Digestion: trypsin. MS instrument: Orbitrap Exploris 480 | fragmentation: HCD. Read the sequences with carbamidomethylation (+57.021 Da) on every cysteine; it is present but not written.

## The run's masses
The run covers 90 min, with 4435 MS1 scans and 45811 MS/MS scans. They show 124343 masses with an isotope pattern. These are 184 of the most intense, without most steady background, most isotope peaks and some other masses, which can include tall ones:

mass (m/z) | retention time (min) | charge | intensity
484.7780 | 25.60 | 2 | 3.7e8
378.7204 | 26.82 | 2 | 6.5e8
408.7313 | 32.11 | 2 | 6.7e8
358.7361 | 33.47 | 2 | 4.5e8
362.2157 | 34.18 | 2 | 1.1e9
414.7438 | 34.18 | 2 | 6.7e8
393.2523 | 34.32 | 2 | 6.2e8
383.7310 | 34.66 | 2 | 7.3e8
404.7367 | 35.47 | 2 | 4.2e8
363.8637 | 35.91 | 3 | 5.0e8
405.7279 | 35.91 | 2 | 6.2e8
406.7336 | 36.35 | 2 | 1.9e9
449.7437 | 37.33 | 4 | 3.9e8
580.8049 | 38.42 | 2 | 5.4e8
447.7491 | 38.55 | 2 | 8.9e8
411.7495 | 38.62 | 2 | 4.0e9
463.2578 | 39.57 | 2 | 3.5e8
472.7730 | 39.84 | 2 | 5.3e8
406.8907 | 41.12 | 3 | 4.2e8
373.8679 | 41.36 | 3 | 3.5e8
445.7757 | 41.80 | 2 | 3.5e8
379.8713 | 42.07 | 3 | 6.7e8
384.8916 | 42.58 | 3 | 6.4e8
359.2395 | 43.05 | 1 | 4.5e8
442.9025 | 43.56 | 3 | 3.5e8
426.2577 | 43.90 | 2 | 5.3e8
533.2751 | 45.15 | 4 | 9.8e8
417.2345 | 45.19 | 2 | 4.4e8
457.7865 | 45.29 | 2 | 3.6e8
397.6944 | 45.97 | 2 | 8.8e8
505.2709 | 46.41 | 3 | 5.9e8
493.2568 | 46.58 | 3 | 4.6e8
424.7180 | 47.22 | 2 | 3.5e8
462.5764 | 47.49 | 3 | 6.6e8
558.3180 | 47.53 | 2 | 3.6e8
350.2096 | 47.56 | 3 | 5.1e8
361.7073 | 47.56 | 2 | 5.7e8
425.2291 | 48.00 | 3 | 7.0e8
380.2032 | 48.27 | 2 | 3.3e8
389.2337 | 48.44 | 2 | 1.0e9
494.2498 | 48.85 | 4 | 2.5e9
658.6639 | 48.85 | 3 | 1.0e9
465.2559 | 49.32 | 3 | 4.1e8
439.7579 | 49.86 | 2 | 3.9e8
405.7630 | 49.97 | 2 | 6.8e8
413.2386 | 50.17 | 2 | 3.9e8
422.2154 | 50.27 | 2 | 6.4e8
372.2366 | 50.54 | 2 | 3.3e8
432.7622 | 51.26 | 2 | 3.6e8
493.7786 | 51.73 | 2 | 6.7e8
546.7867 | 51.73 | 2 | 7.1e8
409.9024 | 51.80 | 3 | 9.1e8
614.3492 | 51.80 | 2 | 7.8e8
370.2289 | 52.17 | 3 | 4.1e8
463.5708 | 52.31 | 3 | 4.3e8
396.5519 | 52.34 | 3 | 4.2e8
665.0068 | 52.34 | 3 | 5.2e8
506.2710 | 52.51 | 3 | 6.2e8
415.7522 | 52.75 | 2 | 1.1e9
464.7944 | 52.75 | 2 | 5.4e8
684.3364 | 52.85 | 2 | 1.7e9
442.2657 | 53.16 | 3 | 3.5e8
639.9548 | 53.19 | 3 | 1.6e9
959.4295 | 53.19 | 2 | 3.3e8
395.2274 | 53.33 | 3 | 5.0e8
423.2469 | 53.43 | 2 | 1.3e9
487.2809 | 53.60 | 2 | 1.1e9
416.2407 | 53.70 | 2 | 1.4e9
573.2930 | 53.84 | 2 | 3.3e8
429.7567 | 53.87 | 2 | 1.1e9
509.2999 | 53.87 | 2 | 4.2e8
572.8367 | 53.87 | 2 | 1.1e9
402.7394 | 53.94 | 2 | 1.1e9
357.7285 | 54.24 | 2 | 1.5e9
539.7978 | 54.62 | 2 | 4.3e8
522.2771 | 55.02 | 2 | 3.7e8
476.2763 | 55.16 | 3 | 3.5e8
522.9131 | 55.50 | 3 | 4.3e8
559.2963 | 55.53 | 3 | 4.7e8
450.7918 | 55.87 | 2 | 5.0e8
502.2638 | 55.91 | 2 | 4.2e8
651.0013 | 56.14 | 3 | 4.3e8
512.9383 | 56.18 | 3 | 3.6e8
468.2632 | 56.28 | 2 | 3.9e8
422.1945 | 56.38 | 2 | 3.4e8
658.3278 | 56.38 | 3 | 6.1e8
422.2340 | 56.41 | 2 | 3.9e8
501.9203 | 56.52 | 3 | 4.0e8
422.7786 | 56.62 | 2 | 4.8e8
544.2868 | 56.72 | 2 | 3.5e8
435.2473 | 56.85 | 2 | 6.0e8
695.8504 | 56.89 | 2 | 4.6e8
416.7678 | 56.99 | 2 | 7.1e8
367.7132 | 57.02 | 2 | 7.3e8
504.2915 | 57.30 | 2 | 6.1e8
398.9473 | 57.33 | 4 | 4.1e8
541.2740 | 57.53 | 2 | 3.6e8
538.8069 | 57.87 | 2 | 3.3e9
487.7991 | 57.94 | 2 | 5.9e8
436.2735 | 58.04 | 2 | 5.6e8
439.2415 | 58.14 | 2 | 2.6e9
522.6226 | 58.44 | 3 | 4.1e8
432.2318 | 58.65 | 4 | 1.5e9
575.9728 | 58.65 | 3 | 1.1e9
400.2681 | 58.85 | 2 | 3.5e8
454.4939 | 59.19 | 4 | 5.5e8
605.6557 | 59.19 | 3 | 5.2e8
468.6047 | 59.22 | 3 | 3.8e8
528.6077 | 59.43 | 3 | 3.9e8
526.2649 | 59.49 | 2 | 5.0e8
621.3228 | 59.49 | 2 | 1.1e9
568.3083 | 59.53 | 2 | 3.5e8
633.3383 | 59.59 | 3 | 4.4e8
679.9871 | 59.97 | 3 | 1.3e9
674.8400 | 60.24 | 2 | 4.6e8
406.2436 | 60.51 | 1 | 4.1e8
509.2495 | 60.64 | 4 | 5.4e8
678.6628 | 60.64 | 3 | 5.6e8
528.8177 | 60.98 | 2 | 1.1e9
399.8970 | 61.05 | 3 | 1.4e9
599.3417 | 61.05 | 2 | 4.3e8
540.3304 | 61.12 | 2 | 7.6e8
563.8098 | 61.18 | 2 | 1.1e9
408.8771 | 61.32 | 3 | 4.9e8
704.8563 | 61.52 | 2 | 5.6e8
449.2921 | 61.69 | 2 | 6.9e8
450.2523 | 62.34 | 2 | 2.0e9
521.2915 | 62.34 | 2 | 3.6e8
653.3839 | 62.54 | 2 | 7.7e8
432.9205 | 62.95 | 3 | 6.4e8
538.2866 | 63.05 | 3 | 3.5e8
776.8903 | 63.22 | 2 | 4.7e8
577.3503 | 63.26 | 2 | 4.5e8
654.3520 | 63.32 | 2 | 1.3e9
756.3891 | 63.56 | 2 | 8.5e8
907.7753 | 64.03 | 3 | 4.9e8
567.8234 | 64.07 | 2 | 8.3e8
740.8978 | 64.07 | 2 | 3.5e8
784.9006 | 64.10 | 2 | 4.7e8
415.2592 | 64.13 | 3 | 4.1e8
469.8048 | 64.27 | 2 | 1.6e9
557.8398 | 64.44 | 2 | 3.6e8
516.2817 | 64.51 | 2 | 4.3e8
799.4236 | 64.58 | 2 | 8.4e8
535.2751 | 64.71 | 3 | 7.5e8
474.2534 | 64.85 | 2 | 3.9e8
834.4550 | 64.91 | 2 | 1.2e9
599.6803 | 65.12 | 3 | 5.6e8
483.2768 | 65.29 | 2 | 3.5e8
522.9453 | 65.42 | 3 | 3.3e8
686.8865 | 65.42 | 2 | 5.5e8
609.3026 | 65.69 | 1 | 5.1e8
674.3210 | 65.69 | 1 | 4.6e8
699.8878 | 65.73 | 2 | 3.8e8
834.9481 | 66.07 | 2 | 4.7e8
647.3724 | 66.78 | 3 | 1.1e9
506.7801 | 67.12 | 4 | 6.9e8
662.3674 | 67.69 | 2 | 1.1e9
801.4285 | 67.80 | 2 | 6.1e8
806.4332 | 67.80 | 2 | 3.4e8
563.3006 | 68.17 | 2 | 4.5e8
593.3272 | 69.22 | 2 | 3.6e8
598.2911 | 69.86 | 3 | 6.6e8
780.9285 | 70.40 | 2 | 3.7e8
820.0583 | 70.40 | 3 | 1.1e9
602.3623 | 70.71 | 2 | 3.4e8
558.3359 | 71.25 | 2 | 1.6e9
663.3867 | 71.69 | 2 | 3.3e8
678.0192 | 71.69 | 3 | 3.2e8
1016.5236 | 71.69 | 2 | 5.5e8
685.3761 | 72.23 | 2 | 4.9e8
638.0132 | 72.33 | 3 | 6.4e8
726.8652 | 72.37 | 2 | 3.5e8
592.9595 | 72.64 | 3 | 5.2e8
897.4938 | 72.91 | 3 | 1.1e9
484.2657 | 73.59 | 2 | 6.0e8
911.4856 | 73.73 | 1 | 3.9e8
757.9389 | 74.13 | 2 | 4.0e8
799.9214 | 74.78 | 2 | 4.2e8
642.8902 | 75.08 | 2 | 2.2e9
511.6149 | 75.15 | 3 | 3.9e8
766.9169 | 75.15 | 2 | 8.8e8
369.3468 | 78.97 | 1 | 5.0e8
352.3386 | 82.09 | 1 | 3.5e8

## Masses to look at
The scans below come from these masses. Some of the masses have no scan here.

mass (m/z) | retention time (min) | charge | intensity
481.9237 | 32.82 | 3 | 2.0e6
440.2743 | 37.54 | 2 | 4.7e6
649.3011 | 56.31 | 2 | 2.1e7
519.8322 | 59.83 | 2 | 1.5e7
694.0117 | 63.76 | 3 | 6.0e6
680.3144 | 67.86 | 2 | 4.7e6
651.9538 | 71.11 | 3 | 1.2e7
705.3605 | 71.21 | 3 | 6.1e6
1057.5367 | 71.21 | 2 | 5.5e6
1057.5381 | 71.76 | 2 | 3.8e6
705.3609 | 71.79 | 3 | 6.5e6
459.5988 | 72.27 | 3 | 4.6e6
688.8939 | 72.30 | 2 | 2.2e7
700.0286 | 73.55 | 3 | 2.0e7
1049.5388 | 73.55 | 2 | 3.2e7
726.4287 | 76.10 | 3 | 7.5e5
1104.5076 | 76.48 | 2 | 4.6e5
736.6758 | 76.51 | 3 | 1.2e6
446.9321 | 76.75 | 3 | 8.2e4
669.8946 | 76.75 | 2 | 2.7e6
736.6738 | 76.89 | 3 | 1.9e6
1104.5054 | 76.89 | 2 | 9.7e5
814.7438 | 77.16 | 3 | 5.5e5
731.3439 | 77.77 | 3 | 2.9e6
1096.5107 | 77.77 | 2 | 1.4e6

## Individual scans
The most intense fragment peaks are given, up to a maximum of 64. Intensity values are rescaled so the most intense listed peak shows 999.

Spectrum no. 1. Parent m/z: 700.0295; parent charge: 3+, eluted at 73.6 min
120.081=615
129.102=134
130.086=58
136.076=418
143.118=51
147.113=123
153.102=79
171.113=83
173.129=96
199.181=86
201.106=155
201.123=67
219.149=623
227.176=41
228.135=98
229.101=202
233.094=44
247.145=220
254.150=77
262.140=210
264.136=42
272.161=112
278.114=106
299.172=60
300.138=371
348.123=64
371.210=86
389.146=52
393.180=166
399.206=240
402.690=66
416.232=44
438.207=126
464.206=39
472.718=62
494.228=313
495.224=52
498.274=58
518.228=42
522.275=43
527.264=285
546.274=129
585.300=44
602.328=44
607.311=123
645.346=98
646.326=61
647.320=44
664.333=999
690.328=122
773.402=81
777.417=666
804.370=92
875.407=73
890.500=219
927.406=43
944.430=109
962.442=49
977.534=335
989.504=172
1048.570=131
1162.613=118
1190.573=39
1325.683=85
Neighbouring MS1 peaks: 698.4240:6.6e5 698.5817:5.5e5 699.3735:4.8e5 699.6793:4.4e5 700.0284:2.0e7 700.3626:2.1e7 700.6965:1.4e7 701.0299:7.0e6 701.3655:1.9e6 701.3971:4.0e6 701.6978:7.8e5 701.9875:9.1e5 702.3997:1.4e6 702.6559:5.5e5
Matched peaks: {"y1+": 147.113, "y2+": 262.140, "y3+": 393.180, "y4+": 494.228, "y5+": 607.311, "y6+": 664.333, "y7+": 777.417, "y8+": 890.500, "y9+": 977.534, "y10+": 1048.570, "y11+": 1162.613, "y12+": 1325.683, "b2+": 247.145, "b5+": 546.274, "b6+": 645.346, "b7+": 773.402, "y1-H2O+": 129.102, "y1-NH3+": 130.086, "y6-H2O+": 646.326, "b11-H2O+": 1190.573, "a2+": 219.149, "int. AV-CO": 143.118, "int. AV": 171.113, "int. SL-CO": 173.129, "int. LI-CO": 199.181, "int. PM-CO": 201.106, "int. SL": 201.123, "int. LI": 227.176, "int. VQ": 228.135, "int. PM": 229.101, "int. TM": 233.094, "int. ASL-H2O": 254.150, "int. ASL": 272.161, "int. YN": 278.114, "int. AVQ": 299.172, "int. PMA": 300.138, "int. TMD": 348.123, "int. PMAV": 399.206, "int. PMAVQ": 527.264, "int. PMAVQY": 690.328, "imm F": 120.081, "imm Y": 136.076}
Suggested sequence: VFPMAVQYNASLIGLTMDK
Assignment confidence: firm
Alternative assignments: n/a

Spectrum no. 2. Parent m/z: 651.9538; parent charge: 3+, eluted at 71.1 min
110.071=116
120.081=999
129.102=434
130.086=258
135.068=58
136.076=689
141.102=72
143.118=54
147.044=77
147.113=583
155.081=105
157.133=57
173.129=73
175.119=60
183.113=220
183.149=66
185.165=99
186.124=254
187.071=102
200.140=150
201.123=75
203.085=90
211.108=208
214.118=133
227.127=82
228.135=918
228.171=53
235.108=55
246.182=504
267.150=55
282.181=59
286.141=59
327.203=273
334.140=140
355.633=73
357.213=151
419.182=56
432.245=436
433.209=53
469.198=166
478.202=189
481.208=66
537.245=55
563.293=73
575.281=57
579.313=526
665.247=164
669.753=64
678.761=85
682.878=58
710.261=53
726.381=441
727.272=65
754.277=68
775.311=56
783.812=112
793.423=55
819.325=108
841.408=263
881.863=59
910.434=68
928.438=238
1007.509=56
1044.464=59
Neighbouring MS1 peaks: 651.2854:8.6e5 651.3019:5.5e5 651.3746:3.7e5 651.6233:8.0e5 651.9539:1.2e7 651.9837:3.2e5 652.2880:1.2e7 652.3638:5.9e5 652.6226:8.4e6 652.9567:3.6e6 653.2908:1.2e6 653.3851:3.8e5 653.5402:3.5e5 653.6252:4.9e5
Matched peaks: -
Suggested sequence: not identified

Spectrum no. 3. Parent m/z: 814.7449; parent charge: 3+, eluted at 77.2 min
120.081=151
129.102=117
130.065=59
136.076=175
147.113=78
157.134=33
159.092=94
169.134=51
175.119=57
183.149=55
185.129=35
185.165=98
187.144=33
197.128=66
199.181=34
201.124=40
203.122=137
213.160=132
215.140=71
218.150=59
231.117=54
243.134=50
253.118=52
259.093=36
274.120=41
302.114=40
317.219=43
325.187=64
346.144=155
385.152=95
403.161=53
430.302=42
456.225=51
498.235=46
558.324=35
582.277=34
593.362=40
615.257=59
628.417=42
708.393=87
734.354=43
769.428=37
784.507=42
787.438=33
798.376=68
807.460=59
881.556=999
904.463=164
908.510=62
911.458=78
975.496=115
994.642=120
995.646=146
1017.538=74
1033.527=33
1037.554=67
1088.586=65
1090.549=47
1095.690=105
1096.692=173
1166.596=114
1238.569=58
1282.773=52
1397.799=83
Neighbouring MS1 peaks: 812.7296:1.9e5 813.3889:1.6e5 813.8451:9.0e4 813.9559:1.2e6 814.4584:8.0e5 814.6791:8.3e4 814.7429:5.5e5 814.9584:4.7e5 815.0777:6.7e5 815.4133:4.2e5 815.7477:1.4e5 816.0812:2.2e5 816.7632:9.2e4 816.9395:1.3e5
Matched peaks: {"y1+": 147.113, "y2+": 218.150, "y3+": 317.219, "y4+": 430.302, "y5+": 593.362, "y6+": 708.393, "y7+": 807.460, "y8+": 908.510, "y9+": 1037.554, "y10+": 1166.596, "b2+": 213.160, "b8+": 787.438, "y1-H2O+": 129.102, "y2-NH3+": 201.124, "b8-H2O+": 769.428, "a2+": 185.165, "imm Y": 136.076}
Suggested sequence: VIIAM[+15.9949]GSVCDTIEETVDYLVAK
Assignment confidence: firm
Alternative assignments: n/a
Further peaks fit a co-eluting peptide: MVDWTIPGVAVILGR/2 at m/z 813.96, with y1+ 175.119, b2+ 231.117, b3+ 346.144, y6+ 628.417, y8+ 784.507, y9+ 881.556, y10+ 994.642, y11+ 1095.690

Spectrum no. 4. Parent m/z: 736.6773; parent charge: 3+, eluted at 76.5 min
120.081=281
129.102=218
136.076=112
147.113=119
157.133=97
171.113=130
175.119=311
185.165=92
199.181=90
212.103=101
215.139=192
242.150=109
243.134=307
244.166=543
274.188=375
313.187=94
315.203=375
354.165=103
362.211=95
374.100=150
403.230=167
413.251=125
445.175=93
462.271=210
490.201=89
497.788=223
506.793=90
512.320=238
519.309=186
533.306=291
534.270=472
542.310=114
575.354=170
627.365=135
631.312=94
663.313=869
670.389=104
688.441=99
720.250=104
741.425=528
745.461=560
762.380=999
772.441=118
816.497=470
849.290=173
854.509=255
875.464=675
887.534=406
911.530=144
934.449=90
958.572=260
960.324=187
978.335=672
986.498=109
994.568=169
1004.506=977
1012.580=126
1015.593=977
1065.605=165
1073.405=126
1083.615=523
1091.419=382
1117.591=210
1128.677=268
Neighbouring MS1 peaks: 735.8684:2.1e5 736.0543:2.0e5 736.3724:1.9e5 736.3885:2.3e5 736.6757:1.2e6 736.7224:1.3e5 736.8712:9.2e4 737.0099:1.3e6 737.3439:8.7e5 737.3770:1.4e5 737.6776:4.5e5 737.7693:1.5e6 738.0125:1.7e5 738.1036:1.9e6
Matched peaks: {"y1+": 175.119, "y2+": 274.188, "y3+": 403.230, "y4+": 534.270, "y5+": 663.313, "y6+": 762.380, "y7+": 875.464, "y8+": 1004.506, "y9+": 1117.591, "b4+": 490.201, "b6+": 720.250, "b7+": 849.290, "b8+": 978.335, "b9+": 1091.419, "y8-H2O+": 986.498, "b3-NH3+": 374.100, "b8-H2O+": 960.324, "b9-H2O+": 1073.405, "int. EL-CO": 215.139, "int. EL": 243.134}
Suggested sequence: QDM[+15.9949]VDDEELIELVEMEVR
Assignment confidence: good
Alternative assignments: n/a

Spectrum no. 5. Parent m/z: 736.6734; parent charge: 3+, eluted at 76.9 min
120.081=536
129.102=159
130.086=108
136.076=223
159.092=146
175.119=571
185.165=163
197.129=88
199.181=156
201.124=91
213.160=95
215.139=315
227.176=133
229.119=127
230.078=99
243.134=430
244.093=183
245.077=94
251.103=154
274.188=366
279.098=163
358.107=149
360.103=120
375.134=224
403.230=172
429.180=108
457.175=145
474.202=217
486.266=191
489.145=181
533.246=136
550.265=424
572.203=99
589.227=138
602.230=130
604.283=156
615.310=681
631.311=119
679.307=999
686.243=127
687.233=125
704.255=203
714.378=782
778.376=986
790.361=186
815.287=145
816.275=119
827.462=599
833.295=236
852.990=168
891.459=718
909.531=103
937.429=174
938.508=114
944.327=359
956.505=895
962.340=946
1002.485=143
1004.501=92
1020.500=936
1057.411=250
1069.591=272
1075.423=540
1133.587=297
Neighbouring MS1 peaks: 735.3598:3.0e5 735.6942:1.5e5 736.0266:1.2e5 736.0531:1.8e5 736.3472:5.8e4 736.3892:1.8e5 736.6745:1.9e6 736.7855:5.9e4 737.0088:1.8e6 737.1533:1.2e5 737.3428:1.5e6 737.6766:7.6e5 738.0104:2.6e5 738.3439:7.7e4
The same precursor as scan 4 and at about the same time. A modification may sit on another residue here, which would move the fragments between the two sites. The peaks in common include that scan's y1+, y2+ and y3+.
Matched peaks: {"y1+": 175.119, "y2+": 274.188, "y3+": 403.230, "y4+": 550.265, "y5+": 679.307, "y6+": 778.376, "y7+": 891.459, "y8+": 1020.500, "y9+": 1133.587, "b2+": 244.093, "b3+": 375.134, "b4+": 474.202, "b5+": 589.227, "b6+": 704.255, "b7+": 833.295, "b8+": 962.340, "b9+": 1075.423, "y4-CH4SO+": 486.266, "y5-CH4SO+": 615.310, "y6-CH4SO+": 714.378, "y7-CH4SO+": 827.462, "y8-CH4SO+": 956.505, "y8-H2O+": 1002.485, "y9-CH4SO+": 1069.591, "b3-NH3+": 358.107, "b4-NH3+": 457.175, "b5-NH3+": 572.203, "b6-H2O+": 686.243, "b6-NH3+": 687.233, "b7-H2O+": 815.287, "b7-NH3+": 816.275, "b8-H2O+": 944.327, "b9-H2O+": 1057.411, "int. LV-CO": 185.165, "int. LI-CO": 199.181, "int. VE-CO": 201.124, "int. LV": 213.160, "int. EL-CO": 215.139, "int. LI": 227.176, "int. VE": 229.119, "int. EL": 243.134, "int. DE": 245.077, "int. DDE": 360.103, "int. DDEE": 489.145}
Suggested sequence: QDMVDDEELIELVEM[+15.9949]EVR
Assignment confidence: firm
Alternative assignments: n/a

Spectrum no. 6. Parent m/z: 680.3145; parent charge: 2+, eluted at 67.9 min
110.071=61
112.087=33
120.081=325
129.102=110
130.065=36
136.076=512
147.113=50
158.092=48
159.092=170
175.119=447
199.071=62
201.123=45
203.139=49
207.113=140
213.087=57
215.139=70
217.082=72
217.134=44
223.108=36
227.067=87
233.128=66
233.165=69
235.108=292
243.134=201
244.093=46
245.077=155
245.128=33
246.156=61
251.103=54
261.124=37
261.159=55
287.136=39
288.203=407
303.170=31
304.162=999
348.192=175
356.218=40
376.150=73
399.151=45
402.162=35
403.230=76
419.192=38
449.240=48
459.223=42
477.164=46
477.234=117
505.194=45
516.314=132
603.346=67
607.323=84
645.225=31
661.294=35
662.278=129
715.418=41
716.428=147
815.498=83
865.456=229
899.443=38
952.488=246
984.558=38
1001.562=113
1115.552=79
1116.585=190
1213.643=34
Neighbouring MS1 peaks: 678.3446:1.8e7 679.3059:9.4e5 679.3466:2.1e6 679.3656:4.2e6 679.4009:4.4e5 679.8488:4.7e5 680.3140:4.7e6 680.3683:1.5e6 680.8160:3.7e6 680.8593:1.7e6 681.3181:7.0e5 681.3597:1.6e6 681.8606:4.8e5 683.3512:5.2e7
Matched peaks: {"y1+": 175.119, "y2+": 288.203, "y3+": 403.230, "y4+": 516.314, "y6+": 865.456, "y7+": 952.488, "y8+": 1115.552, "b2+": 245.077, "y1-NH3+": 158.092, "b2-H2O+": 227.067, "b4-H2O+": 477.164, "a2+": 217.082, "imm R-NH3": 112.087, "imm Y": 136.076, "imm W": 159.092}
Suggested sequence: EDYSWYLDLR
Assignment confidence: firm
Alternative assignments: n/a

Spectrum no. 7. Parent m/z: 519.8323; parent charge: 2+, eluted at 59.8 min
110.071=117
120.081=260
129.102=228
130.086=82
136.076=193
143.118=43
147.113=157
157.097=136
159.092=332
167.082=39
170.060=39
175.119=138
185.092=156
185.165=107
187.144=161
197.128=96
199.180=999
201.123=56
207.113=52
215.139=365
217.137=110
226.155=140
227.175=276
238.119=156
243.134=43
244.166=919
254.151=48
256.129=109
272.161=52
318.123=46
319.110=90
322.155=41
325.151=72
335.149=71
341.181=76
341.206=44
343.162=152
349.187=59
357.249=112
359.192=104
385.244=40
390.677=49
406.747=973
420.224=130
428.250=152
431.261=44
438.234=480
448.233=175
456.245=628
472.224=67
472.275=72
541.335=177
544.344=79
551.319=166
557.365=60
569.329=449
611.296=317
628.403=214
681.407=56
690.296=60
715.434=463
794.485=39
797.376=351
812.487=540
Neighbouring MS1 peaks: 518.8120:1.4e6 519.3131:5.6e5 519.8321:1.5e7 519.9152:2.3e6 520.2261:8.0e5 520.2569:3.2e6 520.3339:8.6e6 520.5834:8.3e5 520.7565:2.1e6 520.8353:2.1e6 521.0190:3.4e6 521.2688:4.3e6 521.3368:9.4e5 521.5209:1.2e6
Matched peaks: {"y1+": 147.113, "y2+": 244.166, "y3+": 357.249, "y5+": 557.365, "y6+": 628.403, "y7+": 715.434, "y8+": 812.487, "y8++": 406.747, "b2+": 227.175, "b6+": 569.329, "y1-H2O+": 129.102, "y1-NH3+": 130.086, "y2-H2O+": 226.155, "b6-H2O+": 551.319, "a2+": 199.180, "a6+": 541.335, "int. PS-CO": 157.097, "int. PS-H2O": 167.082, "int. PS": 185.092, "int. SL": 201.123, "int. PSA-H2O": 238.119, "int. ASL-H2O": 254.151, "int. PSA": 256.129, "int. ASL": 272.161, "int. PSAS": 343.162, "int. SASL": 359.192, "int. ASLI": 385.244, "int. PSASL": 456.245}
Suggested sequence: ILPSASLIPK
Assignment confidence: firm
Alternative assignments: n/a

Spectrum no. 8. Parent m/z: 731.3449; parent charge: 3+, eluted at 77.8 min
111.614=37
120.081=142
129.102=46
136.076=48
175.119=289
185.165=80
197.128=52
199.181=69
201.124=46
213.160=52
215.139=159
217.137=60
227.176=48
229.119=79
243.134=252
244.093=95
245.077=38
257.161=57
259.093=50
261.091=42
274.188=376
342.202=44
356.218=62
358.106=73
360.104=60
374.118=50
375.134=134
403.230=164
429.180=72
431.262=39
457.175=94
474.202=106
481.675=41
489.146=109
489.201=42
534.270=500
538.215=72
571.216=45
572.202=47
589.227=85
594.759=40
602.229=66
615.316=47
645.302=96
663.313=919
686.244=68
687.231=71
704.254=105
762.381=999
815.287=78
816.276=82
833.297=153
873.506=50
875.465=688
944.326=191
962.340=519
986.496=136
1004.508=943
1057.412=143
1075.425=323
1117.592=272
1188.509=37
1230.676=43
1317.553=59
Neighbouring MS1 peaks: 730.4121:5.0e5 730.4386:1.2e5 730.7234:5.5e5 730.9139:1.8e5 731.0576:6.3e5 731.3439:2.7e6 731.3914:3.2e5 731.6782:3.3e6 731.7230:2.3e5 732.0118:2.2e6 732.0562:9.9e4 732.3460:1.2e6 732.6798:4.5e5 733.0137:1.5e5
Compared with scan 5, this peptide measures about 15.99 Da lighter. Shared peaks include that scan's b5+, b6+, b7+, b8+, b9+, y1+, y2+ and y3+. Moved by the same mass: that scan's y4+ to 534.270, y5+ to 663.313, y6+ to 762.381, y7+ to 875.465, y8+ to 1004.508.
Matched peaks: {"y1+": 175.119, "y2+": 274.188, "y3+": 403.230, "y4+": 534.270, "y5+": 663.313, "y6+": 762.381, "y7+": 875.465, "y8+": 1004.508, "y9+": 1117.592, "y10+": 1230.676, "b2+": 244.093, "b3+": 375.134, "b4+": 474.202, "b5+": 589.227, "b6+": 704.254, "b7+": 833.297, "b8+": 962.340, "b9+": 1075.425, "b10+": 1188.509, "b11+": 1317.553, "y2-NH3+": 257.161, "y5-H2O+": 645.302, "y8-H2O+": 986.496, "b3-NH3+": 358.106, "b4-NH3+": 457.175, "b5-H2O+": 571.216, "b5-NH3+": 572.202, "b6-H2O+": 686.244, "b6-NH3+": 687.231, "b7-H2O+": 815.287, "b7-NH3+": 816.276, "b8-H2O+": 944.326, "b9-H2O+": 1057.412, "int. LV-CO": 185.165, "int. LI-CO": 199.181, "int. VE-CO": 201.124, "int. LV": 213.160, "int. EL-CO": 215.139, "int. LI": 227.176, "int. VE": 229.119, "int. EL": 243.134, "int. DE": 245.077, "int. EE": 259.093, "int. EM": 261.091, "int. ELV": 342.202, "int. ELI": 356.218, "int. DDE": 360.104, "int. DEE": 374.118, "int. DDEE": 489.146, "int. VEME": 489.201}
Suggested sequence: QDMVDDEELIELVEMEVR
Assignment confidence: firm
Alternative assignments: n/a

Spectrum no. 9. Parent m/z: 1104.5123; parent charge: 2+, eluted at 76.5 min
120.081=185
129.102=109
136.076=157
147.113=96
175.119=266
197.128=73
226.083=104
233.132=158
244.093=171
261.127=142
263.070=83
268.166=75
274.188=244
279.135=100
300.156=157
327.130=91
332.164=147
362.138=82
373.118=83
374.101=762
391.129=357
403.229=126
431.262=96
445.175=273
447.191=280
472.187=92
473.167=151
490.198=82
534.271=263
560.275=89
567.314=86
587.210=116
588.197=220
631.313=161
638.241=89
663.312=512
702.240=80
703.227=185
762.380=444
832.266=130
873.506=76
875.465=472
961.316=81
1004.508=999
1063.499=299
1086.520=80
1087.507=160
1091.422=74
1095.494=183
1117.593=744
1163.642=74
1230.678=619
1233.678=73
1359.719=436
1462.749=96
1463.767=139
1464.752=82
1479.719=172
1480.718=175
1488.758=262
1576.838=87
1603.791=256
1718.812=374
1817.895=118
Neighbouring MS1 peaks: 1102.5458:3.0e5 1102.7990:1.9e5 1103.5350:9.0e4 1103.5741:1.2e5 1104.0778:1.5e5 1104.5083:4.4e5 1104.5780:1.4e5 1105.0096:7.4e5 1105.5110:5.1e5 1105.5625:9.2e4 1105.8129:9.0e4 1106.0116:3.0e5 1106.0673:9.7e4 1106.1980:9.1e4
The same neutral mass as scan 4, in a different charge state and at about the same time. Shared peaks include scan 4's y2+, y3+, y4+, y5+, y6+, y7+, y8+ and y9+.
Matched peaks: {"y1+": 175.119, "y2+": 274.188, "y3+": 403.229, "y4+": 534.271, "y5+": 663.312, "y6+": 762.380, "y7+": 875.465, "y8+": 1004.508, "y9+": 1117.593, "y10+": 1230.678, "y11+": 1359.719, "y12+": 1488.758, "y13+": 1603.791, "y14+": 1718.812, "y15+": 1817.895, "b2+": 244.093, "b3+": 391.129, "b4+": 490.198, "b9+": 1091.422, "b2-H2O+": 226.083, "b3-CH4SO+": 327.130, "b3-H2O+": 373.118, "b3-NH3+": 374.101, "b4-H2O+": 472.187, "b4-NH3+": 473.167, "b5-H2O+": 587.210, "b5-NH3+": 588.197, "b6-H2O+": 702.240, "b6-NH3+": 703.227, "b7-NH3+": 832.266, "b8-NH3+": 961.316, "prec-H2O++": 1095.494, "int. DM[+15.9949]": 263.070, "int. DM[+15.9949]V": 362.138}
Suggested sequence: QDM[+15.9949]VDDEELIELVEMEVR
Assignment confidence: good
Alternative assignments: n/a
Further peaks fit a co-eluting peptide: M[+15.9949]LADLAINDAAAFTELVNVAK/2 at m/z 1103.58, with y1+ 147.113, b2+ 261.127, b3+ 332.164, y4+ 431.262, b4+ 447.191, b5+ 560.275, b6+ 631.313, y8+ 873.506, y12+ 1233.678, y14+ 1462.749

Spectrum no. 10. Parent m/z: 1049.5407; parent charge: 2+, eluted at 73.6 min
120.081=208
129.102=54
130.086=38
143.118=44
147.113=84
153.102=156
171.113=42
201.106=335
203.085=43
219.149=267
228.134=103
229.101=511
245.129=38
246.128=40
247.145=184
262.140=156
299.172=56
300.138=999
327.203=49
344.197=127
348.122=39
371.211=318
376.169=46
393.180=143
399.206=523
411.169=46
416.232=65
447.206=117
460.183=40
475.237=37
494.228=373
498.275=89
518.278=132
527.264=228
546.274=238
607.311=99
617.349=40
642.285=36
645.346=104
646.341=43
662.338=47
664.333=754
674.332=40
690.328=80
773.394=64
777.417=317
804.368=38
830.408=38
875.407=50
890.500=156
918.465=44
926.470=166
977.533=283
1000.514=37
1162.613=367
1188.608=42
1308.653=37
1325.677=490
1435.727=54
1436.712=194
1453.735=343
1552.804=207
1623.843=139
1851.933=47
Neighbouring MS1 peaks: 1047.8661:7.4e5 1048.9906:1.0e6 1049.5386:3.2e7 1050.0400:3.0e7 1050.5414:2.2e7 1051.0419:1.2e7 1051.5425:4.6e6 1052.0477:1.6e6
The same neutral mass as scan 1, at another charge and at about the same time. The peaks in common include scan 1's y4+, y5+, y6+, y7+, y8+, y9+, y11+ and y12+.
Matched peaks: {"y1+": 147.113, "y2+": 262.140, "y3+": 393.180, "y4+": 494.228, "y5+": 607.311, "y6+": 664.333, "y7+": 777.417, "y8+": 890.500, "y9+": 977.533, "y11+": 1162.613, "y12+": 1325.677, "y13+": 1453.735, "y14+": 1552.804, "y15+": 1623.843, "y17+": 1851.933, "y17++": 926.470, "b2+": 247.145, "b3+": 344.197, "b4+": 475.237, "b5+": 546.274, "b6+": 645.346, "b7+": 773.394, "y1-H2O+": 129.102, "y1-NH3+": 130.086, "y12-NH3+": 1308.653, "y13-H2O+": 1435.727, "y13-NH3+": 1436.712, "a2+": 219.149, "a5+": 518.278, "a6+": 617.349, "int. AV-CO": 143.118, "int. AV": 171.113, "int. PM-CO": 201.106, "int. MA": 203.085, "int. VQ": 228.134, "int. PM": 229.101, "int. FP": 245.129, "int. AVQ": 299.172, "int. PMA": 300.138, "int. TMD": 348.122, "int. FPM": 376.169, "int. PMAV": 399.206, "int. FPMA": 447.206, "int. PMAVQ": 527.264, "int. PMAVQY": 690.328, "imm F": 120.081}
Suggested sequence: VFPMAVQYNASLIGLTMDK
Assignment confidence: firm
Alternative assignments: n/a

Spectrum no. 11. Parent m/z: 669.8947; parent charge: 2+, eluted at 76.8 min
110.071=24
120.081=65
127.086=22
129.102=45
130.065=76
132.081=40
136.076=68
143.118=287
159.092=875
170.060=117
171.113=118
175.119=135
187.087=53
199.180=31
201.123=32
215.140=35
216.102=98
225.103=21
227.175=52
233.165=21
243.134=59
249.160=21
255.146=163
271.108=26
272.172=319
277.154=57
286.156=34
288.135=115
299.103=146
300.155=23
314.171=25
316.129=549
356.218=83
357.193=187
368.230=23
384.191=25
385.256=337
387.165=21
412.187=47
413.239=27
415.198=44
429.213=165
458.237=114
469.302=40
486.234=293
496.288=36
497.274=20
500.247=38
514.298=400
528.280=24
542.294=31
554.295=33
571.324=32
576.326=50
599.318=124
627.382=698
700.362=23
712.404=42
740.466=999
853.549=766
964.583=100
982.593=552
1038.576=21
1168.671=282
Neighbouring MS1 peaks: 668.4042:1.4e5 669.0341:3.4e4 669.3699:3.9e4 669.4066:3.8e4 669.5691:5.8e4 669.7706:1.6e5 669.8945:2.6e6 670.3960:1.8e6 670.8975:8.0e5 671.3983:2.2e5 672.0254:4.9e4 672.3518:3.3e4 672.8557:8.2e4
Matched peaks: {"y1+": 175.119, "y2+": 272.172, "y3+": 385.256, "y4+": 514.298, "y5+": 627.382, "y6+": 740.466, "y7+": 853.549, "y8+": 982.593, "y9+": 1168.671, "b2+": 171.113, "b3+": 357.193, "b4+": 486.234, "b5+": 599.318, "b6+": 712.404, "y2-NH3+": 255.146, "y3-NH3+": 368.230, "y4-H2O+": 496.288, "y4-NH3+": 497.274, "y8-H2O+": 964.583, "y9-NH3++": 576.326, "a2+": 143.118, "a4+": 458.237, "a5+": 571.324, "int. IL-CO": 199.180, "int. EI-CO": 215.140, "int. IL": 227.175, "int. EI": 243.134, "int. VW": 286.156, "int. WE-CO": 288.135, "int. WE": 316.129, "int. EIL": 356.218, "int. VWE": 415.198, "int. WEI": 429.213, "int. EILL": 469.302, "int. VWEI": 528.280, "int. WEIL": 542.294, "imm W": 159.092}
Suggested sequence: AVWEILLEIPR
Assignment confidence: firm
Alternative assignments: n/a

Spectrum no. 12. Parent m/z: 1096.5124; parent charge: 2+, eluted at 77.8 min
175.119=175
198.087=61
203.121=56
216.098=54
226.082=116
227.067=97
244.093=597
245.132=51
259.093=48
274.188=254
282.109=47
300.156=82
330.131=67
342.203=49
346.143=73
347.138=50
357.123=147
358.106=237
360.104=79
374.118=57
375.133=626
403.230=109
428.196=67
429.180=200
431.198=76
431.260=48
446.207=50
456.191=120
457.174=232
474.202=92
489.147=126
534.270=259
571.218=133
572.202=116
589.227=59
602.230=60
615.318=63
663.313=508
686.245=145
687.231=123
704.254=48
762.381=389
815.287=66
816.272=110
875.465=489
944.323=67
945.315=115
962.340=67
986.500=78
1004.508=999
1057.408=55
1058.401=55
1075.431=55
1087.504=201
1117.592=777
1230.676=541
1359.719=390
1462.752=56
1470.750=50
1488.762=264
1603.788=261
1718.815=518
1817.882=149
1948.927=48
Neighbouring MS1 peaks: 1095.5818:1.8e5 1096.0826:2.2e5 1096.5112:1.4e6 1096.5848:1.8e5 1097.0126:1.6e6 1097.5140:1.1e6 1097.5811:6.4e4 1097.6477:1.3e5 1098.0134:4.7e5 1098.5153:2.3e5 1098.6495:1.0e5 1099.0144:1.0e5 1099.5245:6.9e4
Same neutral mass as scan 8, at another charge and at about the same time. Recurring here: scan 8's y3+, y4+, y5+, y6+, y7+, y8+, y9+ and y10+.
Matched peaks: {"y1+": 175.119, "y2+": 274.188, "y3+": 403.230, "y4+": 534.270, "y5+": 663.313, "y6+": 762.381, "y7+": 875.465, "y8+": 1004.508, "y9+": 1117.592, "y10+": 1230.676, "y11+": 1359.719, "y12+": 1488.762, "y13+": 1603.788, "y14+": 1718.815, "y15+": 1817.882, "y16+": 1948.927, "b2+": 244.093, "b3+": 375.133, "b4+": 474.202, "b5+": 589.227, "b6+": 704.254, "b8+": 962.340, "b9+": 1075.431, "y8-H2O+": 986.500, "y12-H2O+": 1470.750, "b2-H2O+": 226.082, "b2-NH3+": 227.067, "b3-H2O+": 357.123, "b3-NH3+": 358.106, "b4-H2O+": 456.191, "b4-NH3+": 457.174, "b5-H2O+": 571.218, "b5-NH3+": 572.202, "b6-H2O+": 686.245, "b6-NH3+": 687.231, "b7-H2O+": 815.287, "b7-NH3+": 816.272, "b8-H2O+": 944.323, "b8-NH3+": 945.315, "b9-H2O+": 1057.408, "b9-NH3+": 1058.401, "a2+": 216.098, "a3+": 347.138, "a4+": 446.207, "prec-H2O++": 1087.504, "int. EE": 259.093, "int. VDD": 330.131, "int. ELV": 342.203, "int. DMV": 346.143, "int. DDE": 360.104, "int. DEE": 374.118, "int. DDEE": 489.147}
Suggested sequence: QDMVDDEELIELVEMEVR
Assignment confidence: firm
Alternative assignments: n/a
Further peaks fit a co-eluting peptide: MLADLAINDAAAFTELVNVAK/2 at m/z 1095.58, with b2+ 245.132, b4+ 431.198, y4+ 431.260, b6+ 615.318, y14+ 1462.752

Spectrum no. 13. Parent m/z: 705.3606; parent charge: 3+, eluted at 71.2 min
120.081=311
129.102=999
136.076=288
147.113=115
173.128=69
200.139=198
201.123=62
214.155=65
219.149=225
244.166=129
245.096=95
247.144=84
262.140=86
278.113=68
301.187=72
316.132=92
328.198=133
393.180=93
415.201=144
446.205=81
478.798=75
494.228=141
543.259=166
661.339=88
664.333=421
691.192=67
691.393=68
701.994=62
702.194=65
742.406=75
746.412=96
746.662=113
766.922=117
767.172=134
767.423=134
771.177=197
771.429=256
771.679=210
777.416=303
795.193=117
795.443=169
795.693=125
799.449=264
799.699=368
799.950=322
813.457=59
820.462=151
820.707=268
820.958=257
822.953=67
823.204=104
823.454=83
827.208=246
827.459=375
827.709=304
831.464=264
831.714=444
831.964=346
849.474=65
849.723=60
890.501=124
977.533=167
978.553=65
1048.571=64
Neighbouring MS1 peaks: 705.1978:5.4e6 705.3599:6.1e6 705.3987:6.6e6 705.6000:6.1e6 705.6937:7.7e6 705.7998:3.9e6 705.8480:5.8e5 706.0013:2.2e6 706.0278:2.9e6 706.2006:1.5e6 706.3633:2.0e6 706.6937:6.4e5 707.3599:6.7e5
Compared with scan 10, the neutral mass is about 15.99 Da heavier. Recurring here: that scan's y1+, y2+, y3+, y4+, y6+, y7+, y8+ and y9+. Shifted by that mass: scan 10's b6+ to 661.339.
Matched peaks: {"y1+": 147.113, "y2+": 262.140, "y3+": 393.180, "y4+": 494.228, "y6+": 664.333, "y7+": 777.416, "y8+": 890.501, "y9+": 977.533, "y10+": 1048.571, "b2+": 247.144, "b6+": 661.339, "y1-H2O+": 129.102, "a2+": 219.149, "int. PM[+15.9949]A": 316.132, "int. PM[+15.9949]AV": 415.201, "int. M[+15.9949]AVQ": 446.205, "int. PM[+15.9949]AVQ": 543.259, "imm F": 120.081, "imm Y": 136.076}
Suggested sequence: VFPM[+15.9949]AVQYNASLIGLTMDK
Assignment confidence: firm
Alternative assignments: n/a

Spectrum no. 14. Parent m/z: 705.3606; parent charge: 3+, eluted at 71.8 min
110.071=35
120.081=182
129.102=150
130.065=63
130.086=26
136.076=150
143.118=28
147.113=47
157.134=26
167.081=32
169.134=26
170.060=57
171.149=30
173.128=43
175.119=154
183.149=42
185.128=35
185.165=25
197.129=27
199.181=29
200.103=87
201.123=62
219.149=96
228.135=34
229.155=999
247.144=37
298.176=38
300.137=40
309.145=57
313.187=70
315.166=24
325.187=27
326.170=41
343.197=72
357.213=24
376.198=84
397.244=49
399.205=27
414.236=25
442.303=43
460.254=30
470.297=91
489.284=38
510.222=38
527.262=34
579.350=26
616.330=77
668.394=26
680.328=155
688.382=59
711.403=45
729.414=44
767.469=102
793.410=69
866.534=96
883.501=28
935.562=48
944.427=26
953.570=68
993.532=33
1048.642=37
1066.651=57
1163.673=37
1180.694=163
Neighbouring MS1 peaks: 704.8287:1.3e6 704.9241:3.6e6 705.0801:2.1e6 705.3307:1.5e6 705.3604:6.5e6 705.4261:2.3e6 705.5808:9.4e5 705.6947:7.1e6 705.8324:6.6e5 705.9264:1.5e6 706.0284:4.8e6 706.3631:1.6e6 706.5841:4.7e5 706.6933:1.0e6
Relative to scan 10, the neutral mass is about 15.99 Da heavier. Shared peaks include that scan's b2+ and y1+. Shifted by that mass: scan 10's y4+ to 510.222, y6+ to 680.328, y7+ to 793.410, y9+ to 993.532.
Matched peaks: {"y1+": 147.113, "y4+": 510.222, "y6+": 680.328, "y7+": 793.410, "y9+": 993.532, "b2+": 247.144, "y1-H2O+": 129.102, "y1-NH3+": 130.086, "y6-CH4SO+": 616.330, "y7-CH4SO+": 729.414, "a2+": 219.149, "imm F": 120.081, "imm Y": 136.076}
Suggested sequence: VFPMAVQYNASLIGLTM[+15.9949]DK
Assignment confidence: good
Alternative assignments: n/a

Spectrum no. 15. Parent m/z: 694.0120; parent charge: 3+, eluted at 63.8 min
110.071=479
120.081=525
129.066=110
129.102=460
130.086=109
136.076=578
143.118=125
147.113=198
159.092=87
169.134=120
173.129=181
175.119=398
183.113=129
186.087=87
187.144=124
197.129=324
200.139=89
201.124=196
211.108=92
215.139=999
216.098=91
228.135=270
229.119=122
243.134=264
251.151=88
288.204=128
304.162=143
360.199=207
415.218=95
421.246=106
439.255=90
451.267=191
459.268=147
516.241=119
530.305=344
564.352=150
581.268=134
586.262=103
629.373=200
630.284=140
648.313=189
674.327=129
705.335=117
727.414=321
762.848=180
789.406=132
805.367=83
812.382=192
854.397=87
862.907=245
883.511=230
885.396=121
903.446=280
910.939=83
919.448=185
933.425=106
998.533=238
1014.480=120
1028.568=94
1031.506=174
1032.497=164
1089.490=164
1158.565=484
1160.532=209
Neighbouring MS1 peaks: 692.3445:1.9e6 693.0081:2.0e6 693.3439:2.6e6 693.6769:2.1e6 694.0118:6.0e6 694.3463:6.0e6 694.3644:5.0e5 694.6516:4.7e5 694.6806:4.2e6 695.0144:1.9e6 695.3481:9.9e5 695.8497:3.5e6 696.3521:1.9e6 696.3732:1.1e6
Matched peaks: {"y1+": 175.119, "y2+": 288.204, "y3+": 451.267, "y4+": 564.352, "y5+": 727.414, "y7+": 883.511, "y8+": 998.533, "y9+": 1158.565, "y10++": 648.313, "y11++": 705.335, "y12++": 762.848, "y13++": 812.382, "y14++": 862.907, "y15++": 919.448, "b2+": 243.134, "y14-NH3++": 854.397, "y15-NH3++": 910.939, "b4-H2O+": 439.255, "a2+": 215.139, "int. TV-CO": 173.129, "int. TV-H2O": 183.113, "int. TV": 201.124, "imm H": 110.071, "imm Y": 136.076}
Suggested sequence: EILTVDNHCDGVYLYLR
Assignment confidence: firm
Alternative assignments: n/a

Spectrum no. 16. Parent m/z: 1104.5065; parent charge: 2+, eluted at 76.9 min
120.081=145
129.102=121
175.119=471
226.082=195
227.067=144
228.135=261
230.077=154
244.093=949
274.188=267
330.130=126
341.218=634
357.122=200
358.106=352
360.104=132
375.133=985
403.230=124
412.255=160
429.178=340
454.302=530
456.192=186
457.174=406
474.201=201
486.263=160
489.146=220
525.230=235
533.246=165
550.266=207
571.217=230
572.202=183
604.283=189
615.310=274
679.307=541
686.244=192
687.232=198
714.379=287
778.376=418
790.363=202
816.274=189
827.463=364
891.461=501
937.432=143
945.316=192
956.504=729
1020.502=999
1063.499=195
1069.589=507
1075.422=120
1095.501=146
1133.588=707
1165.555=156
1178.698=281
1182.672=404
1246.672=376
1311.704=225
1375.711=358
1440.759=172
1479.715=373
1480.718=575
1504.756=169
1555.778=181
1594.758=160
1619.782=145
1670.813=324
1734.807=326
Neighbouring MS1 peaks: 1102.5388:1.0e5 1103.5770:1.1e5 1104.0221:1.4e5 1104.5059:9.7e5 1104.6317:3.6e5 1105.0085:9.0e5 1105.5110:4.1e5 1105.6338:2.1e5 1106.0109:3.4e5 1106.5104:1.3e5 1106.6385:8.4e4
Same neutral mass as scan 5, at another charge and at about the same time. The peaks in common include scan 5's y2+, y3+, y4+, y5+, y6+, y7+, y8+ and y9+.
Matched peaks: {"y1+": 175.119, "y2+": 274.188, "y3+": 403.230, "y4+": 550.266, "y5+": 679.307, "y6+": 778.376, "y7+": 891.461, "y8+": 1020.502, "y9+": 1133.588, "y10+": 1246.672, "y11+": 1375.711, "y12+": 1504.756, "y13+": 1619.782, "y14+": 1734.807, "b2+": 244.093, "b3+": 375.133, "b4+": 474.201, "b9+": 1075.422, "y4-CH4SO+": 486.263, "y5-CH4SO+": 615.310, "y6-CH4SO+": 714.379, "y7-CH4SO+": 827.463, "y8-CH4SO+": 956.504, "y9-CH4SO+": 1069.589, "y10-CH4SO+": 1182.672, "y12-CH4SO+": 1440.759, "y13-CH4SO+": 1555.778, "y14-CH4SO+": 1670.813, "b2-H2O+": 226.082, "b2-NH3+": 227.067, "b3-H2O+": 357.122, "b3-NH3+": 358.106, "b4-H2O+": 456.192, "b4-NH3+": 457.174, "b5-H2O+": 571.217, "b5-NH3+": 572.202, "b6-H2O+": 686.244, "b6-NH3+": 687.232, "b7-NH3+": 816.274, "b8-NH3+": 945.316, "prec-H2O++": 1095.501, "int. VDD": 330.130, "int. DDE": 360.104, "int. DDEE": 489.146}
Suggested sequence: QDMVDDEELIELVEM[+15.9949]EVR
Assignment confidence: firm
Alternative assignments: n/a

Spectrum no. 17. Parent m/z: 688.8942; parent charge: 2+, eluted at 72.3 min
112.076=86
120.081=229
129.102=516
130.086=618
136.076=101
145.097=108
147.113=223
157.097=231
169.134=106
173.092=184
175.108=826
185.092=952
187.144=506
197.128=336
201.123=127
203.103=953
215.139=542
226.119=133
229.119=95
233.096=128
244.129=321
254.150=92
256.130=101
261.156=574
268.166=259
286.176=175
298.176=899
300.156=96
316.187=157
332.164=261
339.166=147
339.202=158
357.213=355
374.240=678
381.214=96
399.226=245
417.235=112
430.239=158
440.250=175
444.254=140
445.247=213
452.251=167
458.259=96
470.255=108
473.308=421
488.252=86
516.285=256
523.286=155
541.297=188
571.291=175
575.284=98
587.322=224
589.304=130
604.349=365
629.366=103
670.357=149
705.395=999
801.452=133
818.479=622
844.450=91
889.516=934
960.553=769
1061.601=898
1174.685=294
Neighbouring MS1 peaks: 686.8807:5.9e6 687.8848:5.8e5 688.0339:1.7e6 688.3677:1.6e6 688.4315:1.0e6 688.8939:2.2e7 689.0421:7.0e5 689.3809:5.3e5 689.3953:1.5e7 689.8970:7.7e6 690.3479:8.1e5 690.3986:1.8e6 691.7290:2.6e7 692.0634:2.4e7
Matched peaks: {"y1+": 147.113, "y2+": 261.156, "y3+": 374.240, "y4+": 473.308, "y5+": 604.349, "y6+": 705.395, "y7+": 818.479, "y8+": 889.516, "y9+": 960.553, "y10+": 1061.601, "y11+": 1174.685, "b2+": 203.103, "b3+": 316.187, "b4+": 417.235, "y1-H2O+": 129.102, "y1-NH3+": 130.086, "y2-NH3+": 244.129, "y3-NH3+": 357.213, "y5-NH3+": 587.322, "y7-NH3+": 801.452, "y12-H2O++": 629.366, "b2-H2O+": 185.092, "b3-H2O+": 298.176, "b4-H2O+": 399.226, "b5-H2O+": 470.255, "b6-H2O+": 541.297, "a2+": 175.108, "int. TA-CO": 145.097, "int. TA": 173.092, "int. TL-CO": 187.144, "int. TL-H2O": 197.128, "int. TL": 215.139, "int. TM": 233.096, "int. LTA-H2O": 268.166, "int. LTA": 286.176, "int. TMV": 332.164, "int. ITMV": 445.247}
Suggested sequence: TTLTAAITMVLNK
Assignment confidence: firm
Alternative assignments: n/a

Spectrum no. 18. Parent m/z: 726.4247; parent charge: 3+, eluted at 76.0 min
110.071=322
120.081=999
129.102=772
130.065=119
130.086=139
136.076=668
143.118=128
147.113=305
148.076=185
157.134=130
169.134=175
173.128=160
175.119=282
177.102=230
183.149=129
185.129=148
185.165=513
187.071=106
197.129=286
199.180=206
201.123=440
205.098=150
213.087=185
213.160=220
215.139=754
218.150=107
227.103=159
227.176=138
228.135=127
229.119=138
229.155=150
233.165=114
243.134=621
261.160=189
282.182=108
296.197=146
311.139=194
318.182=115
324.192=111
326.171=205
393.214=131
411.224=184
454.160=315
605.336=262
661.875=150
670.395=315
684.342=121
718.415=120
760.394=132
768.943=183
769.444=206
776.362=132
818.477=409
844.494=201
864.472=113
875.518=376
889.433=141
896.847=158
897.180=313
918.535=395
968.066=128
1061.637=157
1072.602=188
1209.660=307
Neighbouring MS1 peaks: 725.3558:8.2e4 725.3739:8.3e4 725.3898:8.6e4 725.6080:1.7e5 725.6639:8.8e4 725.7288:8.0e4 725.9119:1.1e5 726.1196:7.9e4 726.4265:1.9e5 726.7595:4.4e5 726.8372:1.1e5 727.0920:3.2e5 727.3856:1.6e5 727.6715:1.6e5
Matched peaks: {"y1+": 147.113, "y8+": 844.494, "y10+": 1072.602, "y11+": 1209.660, "y11++": 605.336, "y12++": 661.875, "y13++": 718.415, "y14++": 768.943, "y15++": 818.477, "y17++": 918.535, "y18++": 968.066, "b2+": 243.134, "y1-H2O+": 129.102, "y1-NH3+": 130.086, "b3-H2O+": 324.192, "b4-H2O+": 411.224, "a2+": 215.139, "imm H": 110.071, "y14++ isotope": 769.444}
Suggested sequence: ELVSIVTILHDIGAIEAQKK
Assignment confidence: firm
Alternative assignments: n/a

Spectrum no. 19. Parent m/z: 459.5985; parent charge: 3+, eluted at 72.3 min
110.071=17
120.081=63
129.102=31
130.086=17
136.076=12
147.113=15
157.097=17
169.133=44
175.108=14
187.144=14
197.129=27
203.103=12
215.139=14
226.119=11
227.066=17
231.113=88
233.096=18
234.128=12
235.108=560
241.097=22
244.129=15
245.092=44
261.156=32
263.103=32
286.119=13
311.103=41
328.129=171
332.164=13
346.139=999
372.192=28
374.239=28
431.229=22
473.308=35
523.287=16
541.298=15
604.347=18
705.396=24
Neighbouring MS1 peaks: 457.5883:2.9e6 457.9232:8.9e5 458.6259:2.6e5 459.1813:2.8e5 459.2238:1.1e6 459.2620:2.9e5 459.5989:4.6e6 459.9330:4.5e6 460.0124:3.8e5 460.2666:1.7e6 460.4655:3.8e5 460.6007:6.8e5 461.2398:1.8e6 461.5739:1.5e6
The same neutral mass as scan 17, in a different charge state and at about the same time. Shared peaks include scan 17's b2+, y1+, y2+, y3+, y4+, y5+ and y6+.
Matched peaks: {"y1+": 147.113, "y2+": 261.156, "y3+": 374.239, "y4+": 473.308, "y5+": 604.347, "y6+": 705.396, "b2+": 203.103, "y1-H2O+": 129.102, "y1-NH3+": 130.086, "y2-NH3+": 244.129, "b6-H2O+": 541.298, "a2+": 175.108}
Suggested sequence: TTLTAAITMVLNK
Assignment confidence: good
Alternative assignments: n/a

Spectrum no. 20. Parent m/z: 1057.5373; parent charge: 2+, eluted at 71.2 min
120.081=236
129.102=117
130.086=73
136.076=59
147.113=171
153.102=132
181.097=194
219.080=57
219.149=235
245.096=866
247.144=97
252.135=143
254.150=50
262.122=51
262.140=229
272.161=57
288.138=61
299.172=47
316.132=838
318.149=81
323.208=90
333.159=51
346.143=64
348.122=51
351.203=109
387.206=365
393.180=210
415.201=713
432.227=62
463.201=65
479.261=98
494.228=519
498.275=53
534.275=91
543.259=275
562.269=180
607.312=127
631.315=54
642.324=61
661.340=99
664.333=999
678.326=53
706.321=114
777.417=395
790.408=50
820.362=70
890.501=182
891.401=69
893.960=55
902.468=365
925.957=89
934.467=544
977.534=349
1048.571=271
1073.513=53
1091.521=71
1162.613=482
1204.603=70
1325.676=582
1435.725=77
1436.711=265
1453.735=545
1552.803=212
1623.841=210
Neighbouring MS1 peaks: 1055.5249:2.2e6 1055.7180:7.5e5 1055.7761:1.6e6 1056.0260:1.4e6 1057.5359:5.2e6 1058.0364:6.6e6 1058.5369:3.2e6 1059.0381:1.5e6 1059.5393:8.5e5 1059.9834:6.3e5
The same neutral mass as scan 13, in a different charge state and at about the same time. Shared peaks include that scan's y2+, y3+, y4+, y6+, y7+, y8+, y9+ and y10+.
Matched peaks: {"y1+": 147.113, "y2+": 262.140, "y3+": 393.180, "y4+": 494.228, "y5+": 607.312, "y6+": 664.333, "y7+": 777.417, "y8+": 890.501, "y9+": 977.534, "y10+": 1048.571, "y11+": 1162.613, "y12+": 1325.676, "y13+": 1453.735, "y14+": 1552.803, "y15+": 1623.841, "y17++": 934.467, "b2+": 247.144, "b5+": 562.269, "b6+": 661.340, "y1-H2O+": 129.102, "y1-NH3+": 130.086, "y13-H2O+": 1435.725, "y13-NH3+": 1436.711, "y17-CH4SO++": 902.468, "y17-NH3++": 925.957, "a2+": 219.149, "a5+": 534.275, "int. M[+15.9949]A": 219.080, "int. PM[+15.9949]": 245.096, "int. ASL-H2O": 254.150, "int. ASL": 272.161, "int. AVQ": 299.172, "int. PM[+15.9949]A": 316.132, "int. M[+15.9949]AV": 318.149, "int. TMD": 348.122, "int. PM[+15.9949]AV": 415.201, "int. FPM[+15.9949]A": 463.201, "int. PM[+15.9949]AVQ": 543.259, "int. PM[+15.9949]AVQY": 706.321, "imm F": 120.081, "imm Y": 136.076}
Suggested sequence: VFPM[+15.9949]AVQYNASLIGLTMDK
Assignment confidence: firm
Alternative assignments: n/a

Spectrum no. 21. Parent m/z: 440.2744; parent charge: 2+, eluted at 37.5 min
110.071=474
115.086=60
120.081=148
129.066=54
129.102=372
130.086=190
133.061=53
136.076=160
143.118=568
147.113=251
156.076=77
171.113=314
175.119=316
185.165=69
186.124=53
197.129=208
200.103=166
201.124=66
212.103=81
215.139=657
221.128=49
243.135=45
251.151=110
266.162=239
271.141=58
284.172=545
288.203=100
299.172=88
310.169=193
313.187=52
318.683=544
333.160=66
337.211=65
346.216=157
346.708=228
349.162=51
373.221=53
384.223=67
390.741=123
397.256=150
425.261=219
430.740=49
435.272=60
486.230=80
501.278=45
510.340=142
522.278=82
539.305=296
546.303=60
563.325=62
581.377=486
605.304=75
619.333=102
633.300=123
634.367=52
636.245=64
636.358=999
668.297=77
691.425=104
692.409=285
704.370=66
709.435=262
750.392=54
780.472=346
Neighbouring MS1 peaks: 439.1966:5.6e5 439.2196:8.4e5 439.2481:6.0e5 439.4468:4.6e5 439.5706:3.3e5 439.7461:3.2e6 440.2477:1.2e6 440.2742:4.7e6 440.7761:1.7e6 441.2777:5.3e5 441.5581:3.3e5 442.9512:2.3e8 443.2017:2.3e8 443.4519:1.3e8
Matched peaks: {"y1+": 147.113, "y2+": 284.172, "y3+": 397.256, "y4+": 510.340, "y5+": 581.377, "y6+": 709.435, "y7+": 780.472, "y7++": 390.741, "b2+": 171.113, "b3+": 299.172, "y1-H2O+": 129.102, "y1-NH3+": 130.086, "y2-H2O+": 266.162, "y6-NH3+": 692.409, "y6-NH3++": 346.708, "a2+": 143.118, "int. AQA": 271.141, "int. QAL": 313.187, "int. AQAL": 384.223, "int. ALIH": 435.272, "imm H": 110.071}
Suggested sequence: VAQALIHK
Assignment confidence: firm
Alternative assignments: n/a

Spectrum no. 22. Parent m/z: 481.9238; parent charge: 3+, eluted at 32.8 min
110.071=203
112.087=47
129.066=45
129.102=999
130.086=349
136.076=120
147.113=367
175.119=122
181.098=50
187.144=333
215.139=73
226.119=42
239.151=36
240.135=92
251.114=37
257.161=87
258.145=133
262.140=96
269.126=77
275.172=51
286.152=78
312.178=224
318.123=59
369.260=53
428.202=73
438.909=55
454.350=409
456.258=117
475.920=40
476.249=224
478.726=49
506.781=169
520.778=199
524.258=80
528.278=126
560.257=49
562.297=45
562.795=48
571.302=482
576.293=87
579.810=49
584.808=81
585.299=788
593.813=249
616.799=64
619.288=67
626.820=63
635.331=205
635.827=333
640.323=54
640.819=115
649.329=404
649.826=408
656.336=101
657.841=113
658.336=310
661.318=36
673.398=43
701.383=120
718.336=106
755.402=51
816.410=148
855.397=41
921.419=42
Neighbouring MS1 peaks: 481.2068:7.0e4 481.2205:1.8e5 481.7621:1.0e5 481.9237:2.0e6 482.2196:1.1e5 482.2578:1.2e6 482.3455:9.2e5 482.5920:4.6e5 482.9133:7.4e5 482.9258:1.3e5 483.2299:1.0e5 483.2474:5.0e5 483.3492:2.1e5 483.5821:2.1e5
Matched peaks: {"y1+": 147.113, "y2+": 275.172, "y9++": 579.810, "y10+++": 438.909, "b2+": 286.152, "b4+": 528.278, "b5+": 656.336, "b6+": 755.402, "b7++": 456.258, "b8++": 520.778, "b9++": 585.299, "b10++": 649.329, "y1-H2O+": 129.102, "y1-NH3+": 130.086, "y2-H2O+": 257.161, "y2-NH3+": 258.145, "y9-NH3++": 571.302, "b2-NH3+": 269.126, "b9-H2O++": 576.293, "b10-H2O++": 640.323, "b10-NH3++": 640.819, "prec-H2O+++": 475.920, "prec-NH3+++": 476.249, "imm R-NH3": 112.087, "b10++ isotope": 649.826}
Suggested sequence: ERLEQVREEQK
Assignment confidence: firm
Alternative assignments: n/a
Further peaks fit a co-eluting peptide: TIIYTHGHPDHR/3 at m/z 482.91, with y1+ 175.119, b2+ 215.139, y2+ 312.178, y4+ 524.258, y5+ 661.318, y6+ 718.336, y7+ 855.397

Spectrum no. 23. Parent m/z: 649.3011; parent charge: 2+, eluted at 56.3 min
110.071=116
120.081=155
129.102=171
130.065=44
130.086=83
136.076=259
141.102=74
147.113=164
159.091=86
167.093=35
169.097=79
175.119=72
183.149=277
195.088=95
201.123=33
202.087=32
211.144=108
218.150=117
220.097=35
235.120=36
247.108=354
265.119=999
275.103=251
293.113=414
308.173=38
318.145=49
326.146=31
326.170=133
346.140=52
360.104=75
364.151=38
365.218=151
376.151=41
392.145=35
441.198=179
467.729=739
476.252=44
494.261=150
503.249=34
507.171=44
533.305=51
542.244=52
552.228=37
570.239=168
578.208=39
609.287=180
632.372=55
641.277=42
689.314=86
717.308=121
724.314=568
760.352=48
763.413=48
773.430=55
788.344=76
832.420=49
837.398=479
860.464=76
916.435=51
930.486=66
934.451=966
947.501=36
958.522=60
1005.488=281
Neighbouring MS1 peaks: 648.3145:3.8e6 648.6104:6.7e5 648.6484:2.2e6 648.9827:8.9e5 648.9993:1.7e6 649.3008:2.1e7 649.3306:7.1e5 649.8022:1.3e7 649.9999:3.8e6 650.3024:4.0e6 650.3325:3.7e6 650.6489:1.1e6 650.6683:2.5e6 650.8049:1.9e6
Matched peaks: {"y1+": 147.113, "y2+": 218.150, "y3+": 365.218, "y4+": 494.261, "y5+": 609.287, "y6+": 724.314, "y7+": 837.398, "y8+": 934.451, "y8++": 467.729, "y9+": 1005.488, "y9++": 503.249, "b2+": 293.113, "b3+": 364.151, "b6+": 689.314, "y1-H2O+": 129.102, "y1-NH3+": 130.086, "y2-NH3+": 201.123, "y4-H2O+": 476.252, "y8-H2O+": 916.435, "b2-H2O+": 275.103, "b3-H2O+": 346.140, "a2+": 265.119, "int. AP-CO": 141.102, "int. AP": 169.097, "int. PL-CO": 183.149, "int. PL": 211.144, "int. PLD": 326.170, "int. DDE": 360.104, "int. DEF": 392.145, "int. PLDD": 441.198, "int. DDEF": 507.171, "int. PLDDE": 570.239, "int. PLDDEF": 717.308, "imm F": 120.081, "imm Y": 136.076}
Suggested sequence: EYAPLDDEFAK
Assignment confidence: firm
Alternative assignments: n/a

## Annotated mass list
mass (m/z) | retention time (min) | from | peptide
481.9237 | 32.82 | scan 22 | ERLEQVREEQK
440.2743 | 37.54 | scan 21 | VAQALIHK
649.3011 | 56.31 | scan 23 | EYAPLDDEFAK
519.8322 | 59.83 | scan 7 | ILPSASLIPK
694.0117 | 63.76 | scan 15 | EILTVDNHCDGVYLYLR
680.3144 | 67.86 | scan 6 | EDYSWYLDLR
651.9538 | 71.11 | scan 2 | no label
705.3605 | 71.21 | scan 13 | VFPM[+15.9949]AVQYNASLIGLTMDK
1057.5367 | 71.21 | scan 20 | VFPM[+15.9949]AVQYNASLIGLTMDK
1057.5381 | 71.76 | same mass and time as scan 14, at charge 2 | VFPMAVQYNASLIGLTM[+15.9949]DK
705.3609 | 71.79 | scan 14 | VFPMAVQYNASLIGLTM[+15.9949]DK
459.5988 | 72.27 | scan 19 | TTLTAAITMVLNK
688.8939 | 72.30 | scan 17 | TTLTAAITMVLNK
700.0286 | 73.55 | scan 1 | VFPMAVQYNASLIGLTMDK
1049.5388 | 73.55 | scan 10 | VFPMAVQYNASLIGLTMDK
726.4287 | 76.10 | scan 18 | ELVSIVTILHDIGAIEAQKK
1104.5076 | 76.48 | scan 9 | QDM[+15.9949]VDDEELIELVEMEVR
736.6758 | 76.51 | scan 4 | QDM[+15.9949]VDDEELIELVEMEVR
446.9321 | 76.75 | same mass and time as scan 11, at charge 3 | AVWEILLEIPR
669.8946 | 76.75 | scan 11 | AVWEILLEIPR
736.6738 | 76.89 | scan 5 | QDMVDDEELIELVEM[+15.9949]EVR
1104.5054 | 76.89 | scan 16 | QDMVDDEELIELVEM[+15.9949]EVR
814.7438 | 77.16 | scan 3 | VIIAM[+15.9949]GSVCDTIEETVDYLVAK
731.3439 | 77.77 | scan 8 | QDMVDDEELIELVEMEVR
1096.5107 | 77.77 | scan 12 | QDMVDDEELIELVEMEVR